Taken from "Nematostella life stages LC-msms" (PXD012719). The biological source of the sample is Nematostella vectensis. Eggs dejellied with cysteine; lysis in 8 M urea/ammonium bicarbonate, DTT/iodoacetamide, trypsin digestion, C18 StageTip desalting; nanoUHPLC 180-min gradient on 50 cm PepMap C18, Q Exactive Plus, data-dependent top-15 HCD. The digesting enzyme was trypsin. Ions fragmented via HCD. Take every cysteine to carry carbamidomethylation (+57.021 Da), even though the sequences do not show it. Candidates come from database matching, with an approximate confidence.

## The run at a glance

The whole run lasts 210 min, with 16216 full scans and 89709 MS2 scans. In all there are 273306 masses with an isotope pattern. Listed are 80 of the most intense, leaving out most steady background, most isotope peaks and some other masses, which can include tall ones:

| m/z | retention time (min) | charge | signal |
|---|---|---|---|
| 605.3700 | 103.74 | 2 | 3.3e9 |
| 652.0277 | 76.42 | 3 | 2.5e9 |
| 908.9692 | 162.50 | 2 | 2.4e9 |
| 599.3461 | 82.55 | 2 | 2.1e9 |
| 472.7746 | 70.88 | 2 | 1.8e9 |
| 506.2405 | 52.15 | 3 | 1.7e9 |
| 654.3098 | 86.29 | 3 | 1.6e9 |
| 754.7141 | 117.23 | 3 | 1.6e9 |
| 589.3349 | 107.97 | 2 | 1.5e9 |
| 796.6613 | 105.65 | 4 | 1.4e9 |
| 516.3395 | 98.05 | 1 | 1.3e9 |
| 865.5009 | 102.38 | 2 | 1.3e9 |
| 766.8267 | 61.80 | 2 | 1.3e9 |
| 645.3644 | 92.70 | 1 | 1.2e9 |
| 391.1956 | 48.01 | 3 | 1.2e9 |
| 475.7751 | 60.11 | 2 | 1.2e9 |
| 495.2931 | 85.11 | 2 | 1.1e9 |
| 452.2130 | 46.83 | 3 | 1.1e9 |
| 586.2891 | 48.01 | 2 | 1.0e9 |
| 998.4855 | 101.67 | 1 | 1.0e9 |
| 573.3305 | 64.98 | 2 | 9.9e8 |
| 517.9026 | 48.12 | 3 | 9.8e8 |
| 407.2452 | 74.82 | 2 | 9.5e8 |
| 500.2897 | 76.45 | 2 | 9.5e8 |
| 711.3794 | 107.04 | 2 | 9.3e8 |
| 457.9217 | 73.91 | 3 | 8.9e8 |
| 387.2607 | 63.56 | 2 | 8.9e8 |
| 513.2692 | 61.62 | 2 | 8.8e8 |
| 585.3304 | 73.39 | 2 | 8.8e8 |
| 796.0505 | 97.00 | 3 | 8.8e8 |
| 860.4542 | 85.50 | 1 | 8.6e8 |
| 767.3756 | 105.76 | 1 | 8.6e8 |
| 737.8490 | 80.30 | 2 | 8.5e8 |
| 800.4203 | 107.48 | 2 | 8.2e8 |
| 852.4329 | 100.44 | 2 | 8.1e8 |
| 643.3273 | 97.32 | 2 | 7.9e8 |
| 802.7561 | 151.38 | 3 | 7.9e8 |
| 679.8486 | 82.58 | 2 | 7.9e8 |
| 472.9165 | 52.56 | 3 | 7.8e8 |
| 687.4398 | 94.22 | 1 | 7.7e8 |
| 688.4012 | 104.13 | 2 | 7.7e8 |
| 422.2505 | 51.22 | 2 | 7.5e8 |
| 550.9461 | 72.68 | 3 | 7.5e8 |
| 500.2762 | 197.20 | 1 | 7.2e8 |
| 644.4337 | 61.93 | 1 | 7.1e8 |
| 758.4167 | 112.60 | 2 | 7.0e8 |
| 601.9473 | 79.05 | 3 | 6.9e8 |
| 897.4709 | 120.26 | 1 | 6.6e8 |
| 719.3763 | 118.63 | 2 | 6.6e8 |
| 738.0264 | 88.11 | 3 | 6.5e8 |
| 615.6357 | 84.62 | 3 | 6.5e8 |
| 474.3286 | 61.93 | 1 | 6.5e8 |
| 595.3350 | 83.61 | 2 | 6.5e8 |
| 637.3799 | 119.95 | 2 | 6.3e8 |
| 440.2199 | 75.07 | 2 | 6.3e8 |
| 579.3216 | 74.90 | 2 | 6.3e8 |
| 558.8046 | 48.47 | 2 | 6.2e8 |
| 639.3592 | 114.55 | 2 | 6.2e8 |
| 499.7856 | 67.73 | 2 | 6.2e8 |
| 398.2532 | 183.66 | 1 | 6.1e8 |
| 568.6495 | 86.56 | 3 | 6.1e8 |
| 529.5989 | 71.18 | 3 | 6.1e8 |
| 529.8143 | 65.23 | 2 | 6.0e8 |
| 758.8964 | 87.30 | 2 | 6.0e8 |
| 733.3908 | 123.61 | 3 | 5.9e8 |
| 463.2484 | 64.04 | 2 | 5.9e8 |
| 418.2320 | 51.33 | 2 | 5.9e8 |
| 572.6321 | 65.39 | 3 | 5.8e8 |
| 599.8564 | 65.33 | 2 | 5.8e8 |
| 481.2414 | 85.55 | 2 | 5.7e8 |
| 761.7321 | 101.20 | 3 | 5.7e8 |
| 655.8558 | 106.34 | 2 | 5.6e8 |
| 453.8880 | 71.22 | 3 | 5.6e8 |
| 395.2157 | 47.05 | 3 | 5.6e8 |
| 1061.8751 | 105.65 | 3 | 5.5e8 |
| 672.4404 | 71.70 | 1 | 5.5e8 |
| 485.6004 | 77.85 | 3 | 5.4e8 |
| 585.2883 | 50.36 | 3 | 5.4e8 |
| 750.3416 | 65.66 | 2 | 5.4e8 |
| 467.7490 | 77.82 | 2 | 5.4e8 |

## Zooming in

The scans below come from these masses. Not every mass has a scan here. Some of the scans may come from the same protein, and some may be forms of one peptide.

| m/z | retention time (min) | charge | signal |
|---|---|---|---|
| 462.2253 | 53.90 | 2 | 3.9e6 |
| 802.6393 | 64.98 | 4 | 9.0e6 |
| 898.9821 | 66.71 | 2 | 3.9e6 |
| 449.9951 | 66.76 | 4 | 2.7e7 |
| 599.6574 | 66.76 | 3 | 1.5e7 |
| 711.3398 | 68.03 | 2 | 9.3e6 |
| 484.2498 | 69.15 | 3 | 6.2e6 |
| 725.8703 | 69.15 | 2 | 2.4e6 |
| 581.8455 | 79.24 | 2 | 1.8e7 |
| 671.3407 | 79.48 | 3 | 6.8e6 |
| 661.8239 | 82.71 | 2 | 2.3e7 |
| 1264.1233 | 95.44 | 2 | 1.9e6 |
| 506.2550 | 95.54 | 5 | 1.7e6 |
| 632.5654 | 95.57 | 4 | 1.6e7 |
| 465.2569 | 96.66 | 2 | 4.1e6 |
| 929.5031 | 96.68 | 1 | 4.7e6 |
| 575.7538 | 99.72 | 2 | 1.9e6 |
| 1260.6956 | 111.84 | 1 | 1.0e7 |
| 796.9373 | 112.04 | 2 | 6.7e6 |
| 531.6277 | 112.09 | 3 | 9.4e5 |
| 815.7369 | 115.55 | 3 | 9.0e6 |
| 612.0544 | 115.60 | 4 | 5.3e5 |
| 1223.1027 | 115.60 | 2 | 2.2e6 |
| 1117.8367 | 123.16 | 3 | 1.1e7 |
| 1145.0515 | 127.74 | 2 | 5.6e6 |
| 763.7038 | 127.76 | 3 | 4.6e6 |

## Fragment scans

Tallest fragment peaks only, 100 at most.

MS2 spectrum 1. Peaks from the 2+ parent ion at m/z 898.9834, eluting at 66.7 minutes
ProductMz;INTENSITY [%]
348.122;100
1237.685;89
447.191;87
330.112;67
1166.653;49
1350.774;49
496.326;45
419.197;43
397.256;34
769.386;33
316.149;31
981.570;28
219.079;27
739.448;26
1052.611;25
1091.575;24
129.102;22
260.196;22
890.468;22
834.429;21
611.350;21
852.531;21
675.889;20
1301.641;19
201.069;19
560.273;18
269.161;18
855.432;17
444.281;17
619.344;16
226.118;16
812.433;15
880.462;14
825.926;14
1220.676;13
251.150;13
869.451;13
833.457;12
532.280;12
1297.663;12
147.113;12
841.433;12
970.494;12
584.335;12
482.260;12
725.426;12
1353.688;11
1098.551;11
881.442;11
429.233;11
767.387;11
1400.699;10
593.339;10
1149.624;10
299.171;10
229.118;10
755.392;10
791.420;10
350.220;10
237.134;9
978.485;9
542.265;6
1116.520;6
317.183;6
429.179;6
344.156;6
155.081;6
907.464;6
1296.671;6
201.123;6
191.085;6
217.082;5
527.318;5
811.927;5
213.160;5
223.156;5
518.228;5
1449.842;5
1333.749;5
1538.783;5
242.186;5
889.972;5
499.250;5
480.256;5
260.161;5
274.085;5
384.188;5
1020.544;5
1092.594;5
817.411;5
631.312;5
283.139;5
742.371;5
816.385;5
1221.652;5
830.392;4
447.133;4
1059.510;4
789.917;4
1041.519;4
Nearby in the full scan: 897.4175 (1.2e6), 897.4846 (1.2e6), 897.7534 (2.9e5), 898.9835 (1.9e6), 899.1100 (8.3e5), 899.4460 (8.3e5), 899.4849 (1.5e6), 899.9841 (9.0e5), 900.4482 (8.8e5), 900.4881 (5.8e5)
Plausible peptides:
- MSEVIANAEIKDVHIK (99%)
Fragment matches: 129.102 y1-H2O; 147.113 y1; 191.085 a2; 201.069 b2-H2O; 201.123 internal EV-CO; 213.160 internal VI; 217.082 internal SE; 219.079 b2; 223.156 internal HI-CO; 229.118 internal EV; 237.134 internal VH; 242.186 y2-H2O; 251.150 internal HI; 260.196 y2; 299.171 internal IAN; 316.149 internal SEV; 330.112 b3-H2O; 348.122 b3; 350.220 internal VHI; 397.256 y3; 419.197 a4; 429.179 b4-H2O; 429.233 internal SEVI; 447.191 b4; 480.256 internal KDVH; 496.326 y4; 532.280 a5; 542.265 b5-H2O; 560.273 b5; 593.339 y5-H2O; 611.350 y5; 619.344 y11++; 631.312 b6; 675.889 y12++; 725.426 y13++; 739.448 y6; 769.386 b14++; 816.385 b8; 817.411 b15-NH3++; 825.926 b15++; 833.457 y15++; 852.531 y7; 889.972 prec-H2O++; 890.468 prec-NH3++; 981.570 y8; 1052.611 y9; 1149.624 y10-NH3; 1166.653 y10; 1220.676 y11-NH3; 1237.685 y11; 1301.641 b12; 1333.749 y12-NH3; 1350.774 y12; 1400.699 b13; 1449.842 y13

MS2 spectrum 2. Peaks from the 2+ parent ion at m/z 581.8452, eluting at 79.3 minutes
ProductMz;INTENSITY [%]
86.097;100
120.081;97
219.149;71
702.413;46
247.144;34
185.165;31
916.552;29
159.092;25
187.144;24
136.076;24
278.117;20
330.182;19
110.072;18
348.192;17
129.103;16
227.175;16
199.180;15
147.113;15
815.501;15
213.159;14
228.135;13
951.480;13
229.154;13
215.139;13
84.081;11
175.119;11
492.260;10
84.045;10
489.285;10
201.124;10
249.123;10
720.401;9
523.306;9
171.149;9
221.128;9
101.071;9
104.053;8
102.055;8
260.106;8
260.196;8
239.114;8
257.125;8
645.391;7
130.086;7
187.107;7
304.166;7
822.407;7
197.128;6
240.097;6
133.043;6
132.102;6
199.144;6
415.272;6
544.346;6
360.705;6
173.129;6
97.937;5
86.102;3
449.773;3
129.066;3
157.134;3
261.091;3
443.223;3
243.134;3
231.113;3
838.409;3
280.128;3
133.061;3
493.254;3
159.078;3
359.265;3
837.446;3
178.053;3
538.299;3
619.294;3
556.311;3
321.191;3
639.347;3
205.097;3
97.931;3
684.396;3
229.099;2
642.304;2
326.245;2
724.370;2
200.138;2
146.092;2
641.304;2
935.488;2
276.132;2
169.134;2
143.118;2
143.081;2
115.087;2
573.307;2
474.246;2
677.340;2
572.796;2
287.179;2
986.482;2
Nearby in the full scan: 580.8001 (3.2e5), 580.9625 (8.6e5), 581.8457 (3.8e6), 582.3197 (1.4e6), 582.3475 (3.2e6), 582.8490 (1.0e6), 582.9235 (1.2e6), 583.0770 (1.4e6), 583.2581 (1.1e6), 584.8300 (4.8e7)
Plausible peptides:
- VFTLGTGQVIK (99%)
Fragment matches: 84.045 imm. Q-NH3; 84.081 imm. K-NH3; 86.097 imm. L/I; 101.071 imm. Q; 120.081 imm. F; 129.103 y1-H2O; 130.086 y1-NH3; 147.113 y1; 159.078 internal GT; 185.165 internal VI-CO; 187.144 internal TL-CO; 197.128 internal TL-H2O; 200.138 internal QV-CO; 213.159 internal VI; 215.139 internal TL; 219.149 a2; 221.128 internal FT-CO; 228.135 internal QV; 231.113 internal FT-H2O; 247.144 b2; 249.123 internal FT; 260.196 y2; 330.182 b3-H2O; 348.192 b3; 359.265 y3; 449.773 y9-H2O++; 523.306 y10-H2O++; 544.346 y5; 645.391 y6; 702.413 y7; 815.501 y8; 916.552 y9

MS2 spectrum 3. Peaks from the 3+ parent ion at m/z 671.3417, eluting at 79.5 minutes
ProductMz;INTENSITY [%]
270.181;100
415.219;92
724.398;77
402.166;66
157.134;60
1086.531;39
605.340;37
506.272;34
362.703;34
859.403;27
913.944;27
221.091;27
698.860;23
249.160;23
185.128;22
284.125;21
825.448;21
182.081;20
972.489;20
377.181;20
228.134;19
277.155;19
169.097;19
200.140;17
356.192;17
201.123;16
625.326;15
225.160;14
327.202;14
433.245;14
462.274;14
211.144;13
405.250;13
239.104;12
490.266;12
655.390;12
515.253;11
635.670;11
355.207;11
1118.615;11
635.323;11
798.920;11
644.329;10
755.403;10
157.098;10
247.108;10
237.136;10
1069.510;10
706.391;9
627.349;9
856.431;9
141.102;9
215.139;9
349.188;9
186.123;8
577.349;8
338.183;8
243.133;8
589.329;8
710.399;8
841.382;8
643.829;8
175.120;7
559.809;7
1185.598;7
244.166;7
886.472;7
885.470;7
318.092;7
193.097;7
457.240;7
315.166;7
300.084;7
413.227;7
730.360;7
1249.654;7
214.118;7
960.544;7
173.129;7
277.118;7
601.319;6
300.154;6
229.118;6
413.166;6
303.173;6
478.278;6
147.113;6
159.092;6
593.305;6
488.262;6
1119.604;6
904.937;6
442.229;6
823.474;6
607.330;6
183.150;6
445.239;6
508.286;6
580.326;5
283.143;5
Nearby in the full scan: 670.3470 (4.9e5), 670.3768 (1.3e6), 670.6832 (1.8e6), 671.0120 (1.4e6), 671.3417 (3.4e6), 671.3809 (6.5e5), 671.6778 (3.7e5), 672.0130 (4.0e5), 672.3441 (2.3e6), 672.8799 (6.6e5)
Plausible peptides:
- ALDDSLFMGTHIQVQHAK as its M+1 isotope (99%)
Fragment matches: 147.113 y1; 157.134 a2; 185.128 b2; 200.140 y2-H2O; 201.123 y2-NH3; 300.154 b3; 338.183 y3-NH3; 355.207 y3; 559.809 y10++; 625.326 y11++; 698.860 y12++; 710.399 y6; 755.403 y13++; 798.920 y14++; 823.474 y7; 856.431 y15++; 904.937 y16-H2O++; 913.944 y16++; 960.544 y8; 1118.615 y10; 1249.654 y11

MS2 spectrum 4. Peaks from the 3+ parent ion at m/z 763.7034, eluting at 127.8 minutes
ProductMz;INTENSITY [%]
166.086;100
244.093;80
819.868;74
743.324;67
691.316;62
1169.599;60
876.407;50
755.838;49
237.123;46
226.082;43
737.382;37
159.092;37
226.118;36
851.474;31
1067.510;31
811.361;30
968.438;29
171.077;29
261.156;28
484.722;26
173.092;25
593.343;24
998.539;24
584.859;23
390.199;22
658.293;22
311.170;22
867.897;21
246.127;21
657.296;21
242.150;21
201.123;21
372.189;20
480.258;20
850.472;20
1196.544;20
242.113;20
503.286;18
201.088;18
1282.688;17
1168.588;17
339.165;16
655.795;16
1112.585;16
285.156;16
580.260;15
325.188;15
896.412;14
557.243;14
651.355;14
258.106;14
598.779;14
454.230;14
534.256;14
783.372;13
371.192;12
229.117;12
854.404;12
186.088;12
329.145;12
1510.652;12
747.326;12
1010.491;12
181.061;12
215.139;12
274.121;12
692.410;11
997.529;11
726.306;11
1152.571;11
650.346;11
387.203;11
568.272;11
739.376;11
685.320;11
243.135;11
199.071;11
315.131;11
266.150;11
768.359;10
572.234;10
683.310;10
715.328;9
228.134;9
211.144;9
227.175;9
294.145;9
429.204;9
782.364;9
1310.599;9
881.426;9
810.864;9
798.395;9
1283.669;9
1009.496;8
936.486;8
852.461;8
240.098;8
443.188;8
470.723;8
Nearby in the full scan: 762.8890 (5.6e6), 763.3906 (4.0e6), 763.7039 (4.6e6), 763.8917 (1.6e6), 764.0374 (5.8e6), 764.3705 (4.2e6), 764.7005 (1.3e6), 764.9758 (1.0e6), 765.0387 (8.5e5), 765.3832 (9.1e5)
Plausible peptides:
- WAGHQYPQVENAEQLLSTAF (99%)
Fragment matches: 159.092 imm. W; 166.086 y1; 237.123 y2; 315.131 internal ENA; 325.188 internal PQV; 329.145 internal AEQ; 371.192 internal EQL; 443.188 internal NAEQ; 454.230 internal PQVE; 484.722 b8++; 534.256 b9++; 568.272 internal PQVEN; 580.260 b5; 598.779 b10++; 655.795 b11++; 691.316 b12++; 715.328 a6; 726.306 b6-NH3; 743.324 b6; 747.326 b13-NH3++; 755.838 b13++; 810.864 b14-H2O++; 811.361 b14-NH3++; 819.868 b14++; 867.897 b15-NH3++; 876.407 b15++; 968.438 b8; 1067.510 b9; 1196.544 b10; 1310.599 b11; 1510.652 b13

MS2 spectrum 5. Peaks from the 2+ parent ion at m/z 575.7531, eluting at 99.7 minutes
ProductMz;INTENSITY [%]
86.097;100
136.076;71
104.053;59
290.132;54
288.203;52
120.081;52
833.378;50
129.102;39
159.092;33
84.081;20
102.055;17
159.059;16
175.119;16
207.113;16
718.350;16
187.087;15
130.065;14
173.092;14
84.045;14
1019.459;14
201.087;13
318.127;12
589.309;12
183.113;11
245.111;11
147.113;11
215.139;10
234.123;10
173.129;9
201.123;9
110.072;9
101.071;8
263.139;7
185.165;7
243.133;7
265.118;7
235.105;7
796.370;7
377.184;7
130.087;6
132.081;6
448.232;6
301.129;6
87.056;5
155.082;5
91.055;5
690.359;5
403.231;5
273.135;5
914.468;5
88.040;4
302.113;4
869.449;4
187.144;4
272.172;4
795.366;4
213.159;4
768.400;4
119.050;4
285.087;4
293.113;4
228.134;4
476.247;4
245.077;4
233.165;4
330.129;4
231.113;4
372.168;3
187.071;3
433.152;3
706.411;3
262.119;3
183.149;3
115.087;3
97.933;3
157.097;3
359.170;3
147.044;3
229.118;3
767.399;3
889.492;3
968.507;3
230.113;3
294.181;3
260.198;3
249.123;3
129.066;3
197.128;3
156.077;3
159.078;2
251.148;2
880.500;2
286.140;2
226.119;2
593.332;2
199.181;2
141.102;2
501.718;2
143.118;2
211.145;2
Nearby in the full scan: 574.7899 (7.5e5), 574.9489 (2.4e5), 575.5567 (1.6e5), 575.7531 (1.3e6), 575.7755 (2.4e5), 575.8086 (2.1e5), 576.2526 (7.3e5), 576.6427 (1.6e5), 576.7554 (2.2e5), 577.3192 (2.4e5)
Plausible peptides:
- MWDEWDLR (99%)
Fragment matches: 84.045 imm. E-H2O; 86.097 imm. L/I; 88.040 imm. D; 102.055 imm. E; 104.053 imm. M; 159.092 imm. W; 175.119 y1; 288.203 y2; 290.132 a2; 318.127 b2; 403.231 y3; 433.152 b3; 501.718 y7-NH3++; 589.309 y4; 718.350 y5; 833.378 y6; 1019.459 y7

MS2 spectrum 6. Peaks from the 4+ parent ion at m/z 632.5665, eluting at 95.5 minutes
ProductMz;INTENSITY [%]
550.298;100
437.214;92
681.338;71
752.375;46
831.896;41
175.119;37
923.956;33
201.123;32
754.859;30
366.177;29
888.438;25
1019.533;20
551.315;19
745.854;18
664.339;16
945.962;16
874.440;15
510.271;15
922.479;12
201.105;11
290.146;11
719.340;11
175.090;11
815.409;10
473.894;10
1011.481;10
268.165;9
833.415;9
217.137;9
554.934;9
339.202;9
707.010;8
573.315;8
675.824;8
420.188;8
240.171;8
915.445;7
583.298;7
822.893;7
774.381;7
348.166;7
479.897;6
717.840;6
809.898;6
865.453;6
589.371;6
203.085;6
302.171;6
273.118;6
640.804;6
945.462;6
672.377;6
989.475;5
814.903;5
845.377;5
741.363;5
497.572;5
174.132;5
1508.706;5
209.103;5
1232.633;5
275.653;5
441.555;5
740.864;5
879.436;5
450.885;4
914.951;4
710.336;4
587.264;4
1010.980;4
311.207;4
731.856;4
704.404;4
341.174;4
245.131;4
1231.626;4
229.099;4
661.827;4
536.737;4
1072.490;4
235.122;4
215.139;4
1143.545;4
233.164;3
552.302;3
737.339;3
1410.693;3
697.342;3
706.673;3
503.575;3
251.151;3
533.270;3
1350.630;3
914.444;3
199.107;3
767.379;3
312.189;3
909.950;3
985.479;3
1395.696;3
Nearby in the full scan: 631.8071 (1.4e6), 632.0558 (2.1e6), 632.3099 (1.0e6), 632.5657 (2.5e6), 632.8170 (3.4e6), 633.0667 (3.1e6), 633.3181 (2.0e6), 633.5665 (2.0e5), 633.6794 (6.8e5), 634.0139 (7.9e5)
Plausible peptides:
- DLHANIKEEYHSAPGLAMLFDR (99%)
Fragment matches: 175.090 internal AM-CO; 175.119 y1; 201.123 a2; 203.085 internal AM; 209.103 internal HA; 217.137 internal ML-CO; 245.131 internal ML; 251.151 internal LH; 268.165 internal PGL; 273.118 y2-NH3; 275.653 y4++; 290.146 y2; 339.202 internal APGL; 341.174 y5++; 348.166 b3-H2O; 366.177 b3; 420.188 y3-NH3; 437.214 b4; 450.885 b11+++; 479.897 b12+++; 503.575 b13+++; 510.271 y9++; 533.270 y4-NH3; 550.298 y4; 554.934 b15+++; 664.339 b6; 675.824 b11++; 681.338 y5; 710.336 b12-H2O++; 719.340 b12++; 745.854 b13-H2O++; 752.375 y6; 754.859 b13++; 822.893 b15-H2O++; 831.896 b15++; 865.453 y7; 879.436 b16-H2O++; 888.438 b16++; 914.951 b17-H2O++; 915.445 b17-NH3++; 922.479 y8; 923.956 b17++; 989.475 b18++; 1019.533 y9; 1350.630 b11; 1508.706 b13

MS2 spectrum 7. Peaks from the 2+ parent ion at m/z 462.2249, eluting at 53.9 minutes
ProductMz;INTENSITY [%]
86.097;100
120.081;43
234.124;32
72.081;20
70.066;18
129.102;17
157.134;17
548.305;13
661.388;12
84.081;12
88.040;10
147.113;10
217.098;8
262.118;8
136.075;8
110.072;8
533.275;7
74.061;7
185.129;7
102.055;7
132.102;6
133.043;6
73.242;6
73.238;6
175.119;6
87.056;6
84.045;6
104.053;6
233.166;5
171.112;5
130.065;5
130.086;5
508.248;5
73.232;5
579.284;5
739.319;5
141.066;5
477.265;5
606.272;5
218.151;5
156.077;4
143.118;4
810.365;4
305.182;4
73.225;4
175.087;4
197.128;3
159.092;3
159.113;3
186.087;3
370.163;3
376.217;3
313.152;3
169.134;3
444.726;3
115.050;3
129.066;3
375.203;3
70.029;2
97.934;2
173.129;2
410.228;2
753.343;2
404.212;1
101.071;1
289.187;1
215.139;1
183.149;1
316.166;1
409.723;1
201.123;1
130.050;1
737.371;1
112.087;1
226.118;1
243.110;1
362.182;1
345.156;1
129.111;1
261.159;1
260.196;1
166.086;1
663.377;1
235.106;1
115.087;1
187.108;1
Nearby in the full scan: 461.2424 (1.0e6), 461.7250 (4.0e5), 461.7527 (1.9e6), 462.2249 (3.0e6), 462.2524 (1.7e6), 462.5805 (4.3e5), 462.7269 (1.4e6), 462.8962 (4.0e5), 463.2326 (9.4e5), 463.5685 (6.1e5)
Plausible peptides:
- ALCAGFER (85%)
Fragment matches: 84.045 imm. E-H2O; 86.097 imm. L/I; 102.055 imm. E; 112.087 imm. R-NH3; 120.081 imm. F; 133.043 imm. C(cam); 157.134 a2; 175.119 y1; 185.129 b2; 345.156 b3; 370.163 y6++; 508.248 y4; 579.284 y5; 739.319 y6

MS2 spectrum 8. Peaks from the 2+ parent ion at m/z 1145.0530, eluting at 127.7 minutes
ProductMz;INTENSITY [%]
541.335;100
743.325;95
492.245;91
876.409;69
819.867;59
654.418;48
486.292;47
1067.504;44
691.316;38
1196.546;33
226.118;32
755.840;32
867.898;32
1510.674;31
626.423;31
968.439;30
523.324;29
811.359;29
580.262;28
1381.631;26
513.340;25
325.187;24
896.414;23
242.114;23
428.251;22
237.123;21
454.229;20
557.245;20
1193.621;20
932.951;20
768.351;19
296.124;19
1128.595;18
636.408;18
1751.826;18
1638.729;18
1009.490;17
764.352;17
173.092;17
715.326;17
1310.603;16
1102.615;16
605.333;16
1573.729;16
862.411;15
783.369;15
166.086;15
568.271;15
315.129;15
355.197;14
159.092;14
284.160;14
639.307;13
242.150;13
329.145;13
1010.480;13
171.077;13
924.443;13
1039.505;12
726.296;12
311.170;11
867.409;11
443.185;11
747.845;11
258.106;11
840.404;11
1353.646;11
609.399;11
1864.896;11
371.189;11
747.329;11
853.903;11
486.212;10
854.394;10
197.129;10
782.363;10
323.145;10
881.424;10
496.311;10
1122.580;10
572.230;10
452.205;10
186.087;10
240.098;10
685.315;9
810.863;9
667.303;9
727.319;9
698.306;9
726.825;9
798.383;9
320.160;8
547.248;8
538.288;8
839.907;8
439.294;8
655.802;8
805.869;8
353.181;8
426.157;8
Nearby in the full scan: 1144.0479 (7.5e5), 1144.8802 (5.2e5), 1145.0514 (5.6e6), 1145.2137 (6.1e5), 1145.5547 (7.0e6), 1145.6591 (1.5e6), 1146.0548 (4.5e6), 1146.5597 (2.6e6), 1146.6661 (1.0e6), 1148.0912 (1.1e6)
Same neutral mass as scan 4, at another charge and at about the same time. Recurring here: scan 4's b11++, b12++, b13, b13++, b14++, b15++, y1 and y2.
Plausible peptides:
- WAGHQYPQVENAEQLLSTAF (99%)
Fragment matches: 159.092 imm. W; 166.086 y1; 237.123 y2; 315.129 internal ENA; 320.160 y3-H2O; 323.145 internal GHQ; 325.187 internal PQV; 329.145 internal AEQ; 443.185 internal NAEQ; 452.205 b4; 454.229 internal PQVE; 486.212 internal GHQY; 538.288 y5; 568.271 internal PQVEN; 580.262 b5; 639.307 internal PQVENA; 655.802 b11++; 691.316 b12++; 715.326 a6; 726.296 b6-NH3; 743.325 b6; 747.329 b13-NH3++; 755.840 b13++; 810.863 b14-H2O++; 811.359 b14-NH3++; 819.867 b14++; 867.409 b15-H2O++; 867.898 b15-NH3++; 876.409 b15++; 924.443 b16-NH3++; 932.951 b16++; 968.439 b8; 1039.505 a9; 1067.504 b9; 1196.546 b10; 1310.603 b11; 1381.631 b12; 1510.674 b13; 1638.729 b14; 1751.826 b15; 1864.896 b16

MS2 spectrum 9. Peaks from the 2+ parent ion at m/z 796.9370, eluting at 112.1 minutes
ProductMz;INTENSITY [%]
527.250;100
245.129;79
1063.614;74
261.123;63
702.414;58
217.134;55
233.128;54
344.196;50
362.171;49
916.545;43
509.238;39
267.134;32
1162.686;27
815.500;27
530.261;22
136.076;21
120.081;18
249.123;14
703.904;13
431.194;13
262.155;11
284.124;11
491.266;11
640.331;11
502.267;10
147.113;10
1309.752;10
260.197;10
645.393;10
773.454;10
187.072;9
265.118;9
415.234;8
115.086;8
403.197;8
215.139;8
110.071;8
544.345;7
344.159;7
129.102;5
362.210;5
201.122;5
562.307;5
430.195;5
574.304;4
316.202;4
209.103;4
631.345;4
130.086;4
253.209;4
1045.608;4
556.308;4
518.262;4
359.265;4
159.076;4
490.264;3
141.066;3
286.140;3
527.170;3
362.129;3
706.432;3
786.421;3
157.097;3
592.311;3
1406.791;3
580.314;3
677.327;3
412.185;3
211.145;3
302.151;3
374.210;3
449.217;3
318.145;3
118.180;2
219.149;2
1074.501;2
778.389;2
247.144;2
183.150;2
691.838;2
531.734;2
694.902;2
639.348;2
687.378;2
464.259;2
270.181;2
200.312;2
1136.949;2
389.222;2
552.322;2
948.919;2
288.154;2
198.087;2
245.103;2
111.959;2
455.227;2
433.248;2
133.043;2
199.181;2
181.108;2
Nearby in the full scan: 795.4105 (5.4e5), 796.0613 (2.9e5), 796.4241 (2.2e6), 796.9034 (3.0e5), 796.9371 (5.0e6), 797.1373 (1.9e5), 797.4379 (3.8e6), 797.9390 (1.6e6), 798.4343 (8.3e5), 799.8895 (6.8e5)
Relative to scan 2, the neutral mass is about 430.18 Da heavier. The peaks in common include scan 2's y1, y2, y3, y5, y6, y7, y8 and y9. Shifted by that mass: scan 2's b2 to 677.327 (b6 here).
Plausible peptides:
- GEPFVFTLGTGQVIK (99%)
Fragment matches: 120.081 imm. F; 129.102 y1-H2O; 130.086 y1-NH3; 147.113 y1; 159.076 a2; 187.072 b2; 260.197 y2; 284.124 b3; 344.159 internal GTGQ; 344.196 internal PFV; 359.265 y3; 362.210 internal FTL; 403.197 a4; 431.194 b4; 491.266 internal PFVF; 502.267 a5; 530.261 b5; 544.345 y5; 592.311 internal PFVFT; 645.393 y6; 677.327 b6; 694.902 y13-H2O++; 702.414 y7; 703.904 y13++; 815.500 y8; 916.545 y9; 1045.608 y10-H2O; 1063.614 y10; 1162.686 y11; 1309.752 y12

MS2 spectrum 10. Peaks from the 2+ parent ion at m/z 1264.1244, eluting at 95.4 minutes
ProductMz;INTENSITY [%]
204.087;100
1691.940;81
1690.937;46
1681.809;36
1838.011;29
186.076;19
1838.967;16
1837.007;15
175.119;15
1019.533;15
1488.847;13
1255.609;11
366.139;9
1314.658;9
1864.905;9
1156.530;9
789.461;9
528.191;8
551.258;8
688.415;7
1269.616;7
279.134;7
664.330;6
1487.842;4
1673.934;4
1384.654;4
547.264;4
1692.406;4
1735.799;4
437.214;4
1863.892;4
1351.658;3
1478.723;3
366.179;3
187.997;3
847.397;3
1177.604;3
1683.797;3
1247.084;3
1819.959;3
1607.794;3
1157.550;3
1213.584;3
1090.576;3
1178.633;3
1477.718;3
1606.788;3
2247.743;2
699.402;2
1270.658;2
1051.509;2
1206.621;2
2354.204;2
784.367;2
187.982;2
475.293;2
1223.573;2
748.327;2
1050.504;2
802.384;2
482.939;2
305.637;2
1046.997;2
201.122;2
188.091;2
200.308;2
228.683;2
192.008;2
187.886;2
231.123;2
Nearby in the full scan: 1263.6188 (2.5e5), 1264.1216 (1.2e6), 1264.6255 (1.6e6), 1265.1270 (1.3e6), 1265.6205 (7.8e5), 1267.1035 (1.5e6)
The same neutral mass as scan 6, in a different charge state and at about the same time. The peaks in common include scan 6's b3, b4, b6, y1 and y9.
Plausible peptides:
- DLHANIKEEYHSAPGLAMLFDR (99%)
Fragment matches: 175.119 y1; 201.122 a2; 366.179 b3; 437.214 b4; 551.258 b5; 664.330 b6; 1019.533 y9; 1050.504 b9; 1051.509 b9 isotope; 1090.576 y10; 1177.604 y11; 1206.621 y21++; 1213.584 b10; 1255.609 prec-NH3++; 1314.658 y12; 1477.718 y13; 1478.723 y13 isotope; 1606.788 y14; 1607.794 y14 isotope; 1735.799 y15; 1863.892 y16

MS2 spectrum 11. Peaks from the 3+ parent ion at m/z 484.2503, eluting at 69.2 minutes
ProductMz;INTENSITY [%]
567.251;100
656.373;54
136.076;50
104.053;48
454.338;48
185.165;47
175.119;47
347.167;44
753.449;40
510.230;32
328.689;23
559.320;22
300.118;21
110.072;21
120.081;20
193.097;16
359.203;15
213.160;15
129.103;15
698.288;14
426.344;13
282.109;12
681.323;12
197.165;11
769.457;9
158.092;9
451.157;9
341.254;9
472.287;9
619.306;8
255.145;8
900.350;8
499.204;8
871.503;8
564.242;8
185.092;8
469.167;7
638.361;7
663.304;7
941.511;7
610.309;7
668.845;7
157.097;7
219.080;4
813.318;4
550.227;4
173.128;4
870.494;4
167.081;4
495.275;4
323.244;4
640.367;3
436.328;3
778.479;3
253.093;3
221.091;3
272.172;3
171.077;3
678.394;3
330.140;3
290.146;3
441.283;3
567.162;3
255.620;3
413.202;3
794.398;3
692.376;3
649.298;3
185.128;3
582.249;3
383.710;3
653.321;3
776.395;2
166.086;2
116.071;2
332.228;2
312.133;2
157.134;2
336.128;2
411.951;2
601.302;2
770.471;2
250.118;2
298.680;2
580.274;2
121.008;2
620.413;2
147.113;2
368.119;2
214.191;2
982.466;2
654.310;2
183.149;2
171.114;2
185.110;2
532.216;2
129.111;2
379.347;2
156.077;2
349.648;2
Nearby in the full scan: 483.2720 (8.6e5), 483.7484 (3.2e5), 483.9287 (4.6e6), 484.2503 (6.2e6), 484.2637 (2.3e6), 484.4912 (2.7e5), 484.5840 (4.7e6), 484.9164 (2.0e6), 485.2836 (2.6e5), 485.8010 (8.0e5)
Plausible peptides:
- KLVIPSDMGYGDR (99%)
Fragment matches: 104.053 imm. M; 136.076 imm. Y; 157.097 internal PS-CO; 158.092 y1-NH3; 167.081 internal PS-H2O; 175.119 y1; 185.092 internal PS; 185.165 internal LV-CO; 193.097 internal GY-CO; 213.160 internal LV; 214.191 a2; 221.091 internal GY; 255.620 y4++; 282.109 internal PSD-H2O; 290.146 y2; 300.118 internal PSD; 323.244 b3-H2O; 330.140 y3-NH3; 341.254 b3; 347.167 y3; 349.648 y6++; 413.202 internal IPSD; 426.344 a4; 436.328 b4-H2O; 454.338 b4; 499.204 y9++; 510.230 y4; 550.227 y5-NH3; 567.251 y5; 620.413 b6-H2O; 698.288 y6; 753.449 b7; 813.318 y7; 900.350 y8; 941.511 b9

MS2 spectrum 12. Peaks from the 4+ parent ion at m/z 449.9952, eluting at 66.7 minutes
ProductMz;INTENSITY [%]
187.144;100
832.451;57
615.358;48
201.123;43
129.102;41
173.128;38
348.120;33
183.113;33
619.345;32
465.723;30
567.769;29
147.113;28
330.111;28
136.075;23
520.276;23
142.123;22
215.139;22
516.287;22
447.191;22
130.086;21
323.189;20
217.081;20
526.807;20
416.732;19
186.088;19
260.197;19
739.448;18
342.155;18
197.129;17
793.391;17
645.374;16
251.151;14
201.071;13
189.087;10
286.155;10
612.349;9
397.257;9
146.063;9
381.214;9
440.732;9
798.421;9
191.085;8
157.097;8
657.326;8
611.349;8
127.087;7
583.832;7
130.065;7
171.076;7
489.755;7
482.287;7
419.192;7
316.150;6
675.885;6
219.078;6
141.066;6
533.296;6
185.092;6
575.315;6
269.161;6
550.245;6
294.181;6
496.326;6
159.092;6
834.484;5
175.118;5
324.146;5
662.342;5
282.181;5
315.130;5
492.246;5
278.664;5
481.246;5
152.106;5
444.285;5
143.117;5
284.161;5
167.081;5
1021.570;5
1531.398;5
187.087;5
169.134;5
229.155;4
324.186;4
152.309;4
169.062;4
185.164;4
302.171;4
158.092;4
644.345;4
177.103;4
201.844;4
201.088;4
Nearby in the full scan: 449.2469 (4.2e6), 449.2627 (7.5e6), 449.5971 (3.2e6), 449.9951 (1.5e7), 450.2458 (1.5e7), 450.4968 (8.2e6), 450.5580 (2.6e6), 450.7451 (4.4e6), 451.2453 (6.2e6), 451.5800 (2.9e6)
Same neutral mass as scan 1, at another charge and at about the same time. Recurring here: that scan's y1, y2, y3, y4, y5, y6, y11++ and y12++.
Plausible peptides:
- MSEVIANAEIKDVHIK (99%)
Fragment matches: 129.102 y1-H2O; 130.086 y1-NH3; 147.113 y1; 191.085 a2; 201.071 b2-H2O; 219.078 b2; 260.197 y2; 315.130 internal NAE; 316.150 internal SEV; 330.111 b3-H2O; 348.120 b3; 397.257 y3; 419.192 a4; 447.191 b4; 482.287 y8-H2O++; 496.326 y4; 526.807 y9++; 575.315 y10-NH3++; 583.832 y10++; 611.349 y5; 619.345 y11++; 675.885 y12++; 739.448 y6

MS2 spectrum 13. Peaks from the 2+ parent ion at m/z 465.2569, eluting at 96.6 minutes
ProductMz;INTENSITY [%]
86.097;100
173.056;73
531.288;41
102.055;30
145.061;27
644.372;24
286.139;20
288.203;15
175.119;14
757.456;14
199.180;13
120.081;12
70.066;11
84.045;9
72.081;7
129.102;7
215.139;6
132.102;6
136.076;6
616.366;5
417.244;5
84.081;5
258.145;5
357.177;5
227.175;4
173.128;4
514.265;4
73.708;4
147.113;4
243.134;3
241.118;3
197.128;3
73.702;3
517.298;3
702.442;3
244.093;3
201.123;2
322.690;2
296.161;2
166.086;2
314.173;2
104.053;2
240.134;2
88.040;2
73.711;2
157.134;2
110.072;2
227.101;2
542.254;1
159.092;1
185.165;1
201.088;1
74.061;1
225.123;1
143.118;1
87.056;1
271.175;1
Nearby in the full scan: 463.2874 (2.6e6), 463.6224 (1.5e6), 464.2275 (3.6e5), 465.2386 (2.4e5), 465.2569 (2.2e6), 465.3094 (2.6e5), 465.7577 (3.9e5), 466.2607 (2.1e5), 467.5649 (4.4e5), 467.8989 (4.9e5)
Plausible peptides:
- (+43.01)-ELINEIR (90%)
Fragment matches: 84.045 imm. E-H2O; 86.097 imm. L/I; 87.056 imm. N; 102.055 imm. E; 145.061 a1; 173.056 b1; 175.119 y1; 199.180 internal LI-CO; 215.139 internal EI-CO; 225.123 internal EI-H2O; 227.175 internal LI; 243.134 internal EI; 244.093 internal NE; 258.145 a2; 271.175 y2-NH3; 286.139 b2; 288.203 y2; 314.173 y5-NH3++; 322.690 y5++; 357.177 internal INE; 417.244 y3; 514.265 y4-NH3; 531.288 y4; 644.372 y5; 757.456 y6

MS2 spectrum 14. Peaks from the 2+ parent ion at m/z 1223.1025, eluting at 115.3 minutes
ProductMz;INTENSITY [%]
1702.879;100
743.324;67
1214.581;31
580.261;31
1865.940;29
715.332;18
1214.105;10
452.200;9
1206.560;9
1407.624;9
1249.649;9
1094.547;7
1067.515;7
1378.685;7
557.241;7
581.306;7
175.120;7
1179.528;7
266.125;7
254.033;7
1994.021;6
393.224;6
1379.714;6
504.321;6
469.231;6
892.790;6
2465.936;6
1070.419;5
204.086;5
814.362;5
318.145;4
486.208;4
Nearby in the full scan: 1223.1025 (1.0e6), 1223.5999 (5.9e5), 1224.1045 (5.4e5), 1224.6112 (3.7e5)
Against scan 8, the neutral mass is about 156.10 Da heavier. Shared peaks include that scan's b4, b5, b6 and b9. Shifted by that mass: scan 8's y2 to 393.224 (y3 here).
Plausible peptides:
- WAGHQYPQVENAEQLLSTAFR (90%)
Fragment matches: 175.120 y1; 266.125 internal HQ; 393.224 y3; 452.200 b4; 486.208 internal GHQY; 580.261 b5; 581.306 y5; 715.332 a6; 743.324 b6; 1067.515 b9; 1094.547 y19++; 1179.528 b10-NH3; 1214.105 prec-H2O++; 1214.581 prec-NH3++; 1249.649 y11; 1378.685 y12; 1702.879 y15; 1865.940 y16; 1994.021 y17

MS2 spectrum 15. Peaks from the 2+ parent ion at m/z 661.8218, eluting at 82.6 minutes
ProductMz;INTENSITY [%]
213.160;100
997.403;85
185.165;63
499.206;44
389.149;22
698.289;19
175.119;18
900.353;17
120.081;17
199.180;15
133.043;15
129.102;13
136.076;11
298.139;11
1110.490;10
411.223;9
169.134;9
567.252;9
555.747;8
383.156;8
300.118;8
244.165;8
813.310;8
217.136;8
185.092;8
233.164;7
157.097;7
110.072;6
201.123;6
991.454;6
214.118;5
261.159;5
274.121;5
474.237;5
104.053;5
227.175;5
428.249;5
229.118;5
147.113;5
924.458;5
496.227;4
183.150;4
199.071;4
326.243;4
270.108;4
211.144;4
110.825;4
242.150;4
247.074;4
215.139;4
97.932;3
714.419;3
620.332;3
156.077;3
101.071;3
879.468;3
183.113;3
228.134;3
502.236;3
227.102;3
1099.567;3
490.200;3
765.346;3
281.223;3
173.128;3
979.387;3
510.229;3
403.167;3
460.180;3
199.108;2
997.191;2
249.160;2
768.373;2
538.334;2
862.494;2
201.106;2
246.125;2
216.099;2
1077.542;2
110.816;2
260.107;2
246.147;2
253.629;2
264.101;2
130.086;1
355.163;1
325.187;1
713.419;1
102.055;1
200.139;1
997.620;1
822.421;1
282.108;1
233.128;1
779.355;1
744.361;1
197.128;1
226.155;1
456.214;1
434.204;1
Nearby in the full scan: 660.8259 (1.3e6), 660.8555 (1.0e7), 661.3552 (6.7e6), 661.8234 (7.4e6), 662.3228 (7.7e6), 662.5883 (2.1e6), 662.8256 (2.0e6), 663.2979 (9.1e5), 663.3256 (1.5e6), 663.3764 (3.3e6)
Compared with scan 11, this peptide measures about 128.10 Da lighter. The peaks in common include that scan's y1, y4, y5, y6, y7, y8 and y9++. Moved by the same mass: scan 11's b3 to 213.160 (b2 here), b4 to 326.243 (b3 here).
Plausible peptides:
- LVIPSDMGYGDR (99%)
Fragment matches: 104.053 imm. M; 136.076 imm. Y; 157.097 internal PS-CO; 175.119 y1; 183.150 internal IP-CO; 185.092 internal PS; 185.165 a2; 211.144 internal IP; 213.160 b2; 247.074 internal DM; 282.108 internal PSD-H2O; 300.118 internal PSD; 326.243 b3; 490.200 y9-H2O++; 499.206 y9++; 510.229 y4; 555.747 y10++; 567.252 y5; 698.289 y6; 813.310 y7; 900.353 y8; 979.387 y9-H2O; 997.403 y9; 1110.490 y10

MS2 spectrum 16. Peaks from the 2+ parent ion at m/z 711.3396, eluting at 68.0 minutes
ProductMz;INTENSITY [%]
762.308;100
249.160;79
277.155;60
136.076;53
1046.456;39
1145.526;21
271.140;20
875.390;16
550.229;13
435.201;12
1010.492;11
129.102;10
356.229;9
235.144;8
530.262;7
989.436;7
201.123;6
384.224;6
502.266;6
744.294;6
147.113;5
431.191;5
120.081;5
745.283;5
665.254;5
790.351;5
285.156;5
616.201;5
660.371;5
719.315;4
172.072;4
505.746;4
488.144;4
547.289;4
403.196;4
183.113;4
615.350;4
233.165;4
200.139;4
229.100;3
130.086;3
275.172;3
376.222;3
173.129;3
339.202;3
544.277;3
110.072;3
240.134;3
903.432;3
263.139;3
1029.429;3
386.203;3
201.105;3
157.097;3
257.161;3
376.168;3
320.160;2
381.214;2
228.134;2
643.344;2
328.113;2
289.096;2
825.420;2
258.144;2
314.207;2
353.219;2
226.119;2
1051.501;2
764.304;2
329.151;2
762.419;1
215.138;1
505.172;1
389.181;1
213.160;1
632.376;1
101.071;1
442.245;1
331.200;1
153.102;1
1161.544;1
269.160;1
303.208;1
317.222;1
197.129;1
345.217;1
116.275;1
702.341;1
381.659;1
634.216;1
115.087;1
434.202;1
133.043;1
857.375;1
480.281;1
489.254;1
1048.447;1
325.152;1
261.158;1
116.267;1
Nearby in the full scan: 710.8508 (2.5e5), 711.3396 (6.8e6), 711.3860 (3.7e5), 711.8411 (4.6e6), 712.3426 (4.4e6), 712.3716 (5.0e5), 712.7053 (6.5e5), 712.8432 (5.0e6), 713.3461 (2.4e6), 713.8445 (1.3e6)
Plausible peptides:
- LYVGNLPDDCQK (99%)
Fragment matches: 101.071 imm. Q; 129.102 y1-H2O; 130.086 y1-NH3; 133.043 imm. C(cam); 136.076 imm. Y; 147.113 y1; 157.097 internal VG; 172.072 internal GN; 200.139 internal NL-CO; 228.134 internal NL; 235.144 internal YV-CO; 249.160 a2; 257.161 y2-H2O; 258.144 y2-NH3; 263.139 internal YV; 271.140 internal VGN; 275.172 y2; 277.155 b2; 285.156 internal GNL; 289.096 internal CQ; 320.160 internal YVG; 328.113 internal PDD; 376.222 b3; 381.659 y6++; 384.224 internal VGNL; 434.202 internal YVGN; 435.201 y3; 488.144 internal PDDC; 530.262 b5-NH3; 547.289 b5; 550.229 y4; 616.201 internal PDDCQ; 632.376 a6; 643.344 b6-NH3; 660.371 b6; 665.254 y5; 702.341 prec-H2O++; 744.294 y6-H2O; 745.283 y6-NH3; 762.308 y6; 857.375 y7-H2O; 875.390 y7; 989.436 y8; 1029.429 y9-NH3; 1046.456 y9; 1145.526 y10

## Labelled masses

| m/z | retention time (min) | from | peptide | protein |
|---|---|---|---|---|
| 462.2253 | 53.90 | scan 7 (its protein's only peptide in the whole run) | ALCAGFER | Peptidase S1 domain-containing protein (A7SSS0) (rests on one peptide) |
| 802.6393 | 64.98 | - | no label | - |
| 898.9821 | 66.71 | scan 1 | MSEVIANAEIKDVHIK | EF-hand domain-containing protein (A7SSK5) |
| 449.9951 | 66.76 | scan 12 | MSEVIANAEIKDVHIK | EF-hand domain-containing protein (A7SSK5) |
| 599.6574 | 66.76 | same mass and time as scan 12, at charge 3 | MSEVIANAEIKDVHIK | EF-hand domain-containing protein (A7SSK5) |
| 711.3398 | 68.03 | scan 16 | LYVGNLPDDCQK | RNA-binding protein 4.1-like (A7T285) |
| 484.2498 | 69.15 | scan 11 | KLVIPSDMGYGDR | peptidylprolyl isomerase (A7S7R3) |
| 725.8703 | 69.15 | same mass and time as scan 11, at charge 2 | KLVIPSDMGYGDR | peptidylprolyl isomerase (A7S7R3) |
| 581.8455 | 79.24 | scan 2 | VFTLGTGQVIK | peptidylprolyl isomerase (A7S7R3) |
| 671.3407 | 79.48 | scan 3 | ALDDSLFMGTHIQVQHAK as its M+1 isotope | RNA-binding protein 4.1-like (A7T285) |
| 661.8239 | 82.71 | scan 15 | LVIPSDMGYGDR | peptidylprolyl isomerase (A7S7R3) |
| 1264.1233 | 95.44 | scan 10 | DLHANIKEEYHSAPGLAMLFDR | EF-hand domain-containing protein (A7SSK5) |
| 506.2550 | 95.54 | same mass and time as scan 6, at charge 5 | DLHANIKEEYHSAPGLAMLFDR | EF-hand domain-containing protein (A7SSK5) |
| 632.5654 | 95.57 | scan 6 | DLHANIKEEYHSAPGLAMLFDR | EF-hand domain-containing protein (A7SSK5) |
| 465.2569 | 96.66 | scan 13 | (+43.01)-ELINEIR | EF-hand domain-containing protein (A7SSK5) |
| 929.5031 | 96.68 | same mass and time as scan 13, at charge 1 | (+43.01)-ELINEIR | EF-hand domain-containing protein (A7SSK5) |
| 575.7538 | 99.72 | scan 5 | MWDEWDLR | EF-hand domain-containing protein (A7SSK5) |
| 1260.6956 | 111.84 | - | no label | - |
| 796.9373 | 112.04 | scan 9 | GEPFVFTLGTGQVIK | peptidylprolyl isomerase (A7S7R3) |
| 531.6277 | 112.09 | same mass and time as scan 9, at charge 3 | GEPFVFTLGTGQVIK | peptidylprolyl isomerase (A7S7R3) |
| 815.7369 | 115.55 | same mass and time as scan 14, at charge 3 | WAGHQYPQVENAEQLLSTAFR | EF-hand domain-containing protein (A7SSK5) |
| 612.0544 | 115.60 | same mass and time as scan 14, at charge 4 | WAGHQYPQVENAEQLLSTAFR | EF-hand domain-containing protein (A7SSK5) |
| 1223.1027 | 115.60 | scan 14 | WAGHQYPQVENAEQLLSTAFR | EF-hand domain-containing protein (A7SSK5) |
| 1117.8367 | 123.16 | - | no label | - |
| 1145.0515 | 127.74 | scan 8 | WAGHQYPQVENAEQLLSTAF | EF-hand domain-containing protein (A7SSK5) |
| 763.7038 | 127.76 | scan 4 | WAGHQYPQVENAEQLLSTAF | EF-hand domain-containing protein (A7SSK5) |

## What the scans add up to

- Scans 1, 4, 5, 6, 8, 10, 12, 13 and 14: 6 peptides of EF-hand domain-containing protein (NEMVEDRAFT_v1g247152, A7SSK5). These scans cover residues 4-25, 34-56, 58-65 and 122-142 of its 176 residues.
- Scans 2, 9, 11 and 15: 4 peptides of peptidylprolyl isomerase (NEMVEDRAFT_v1g28706, A7S7R3). These scans cover residues 62-76 and 92-104 of its 131 residues.
- Scans 3 and 16: 2 peptides of RNA-binding protein 4.1-like (NEMVEDRAFT_v1g248588, A7T285). These scans cover residues 54-65 and 104-121 of its 278 residues.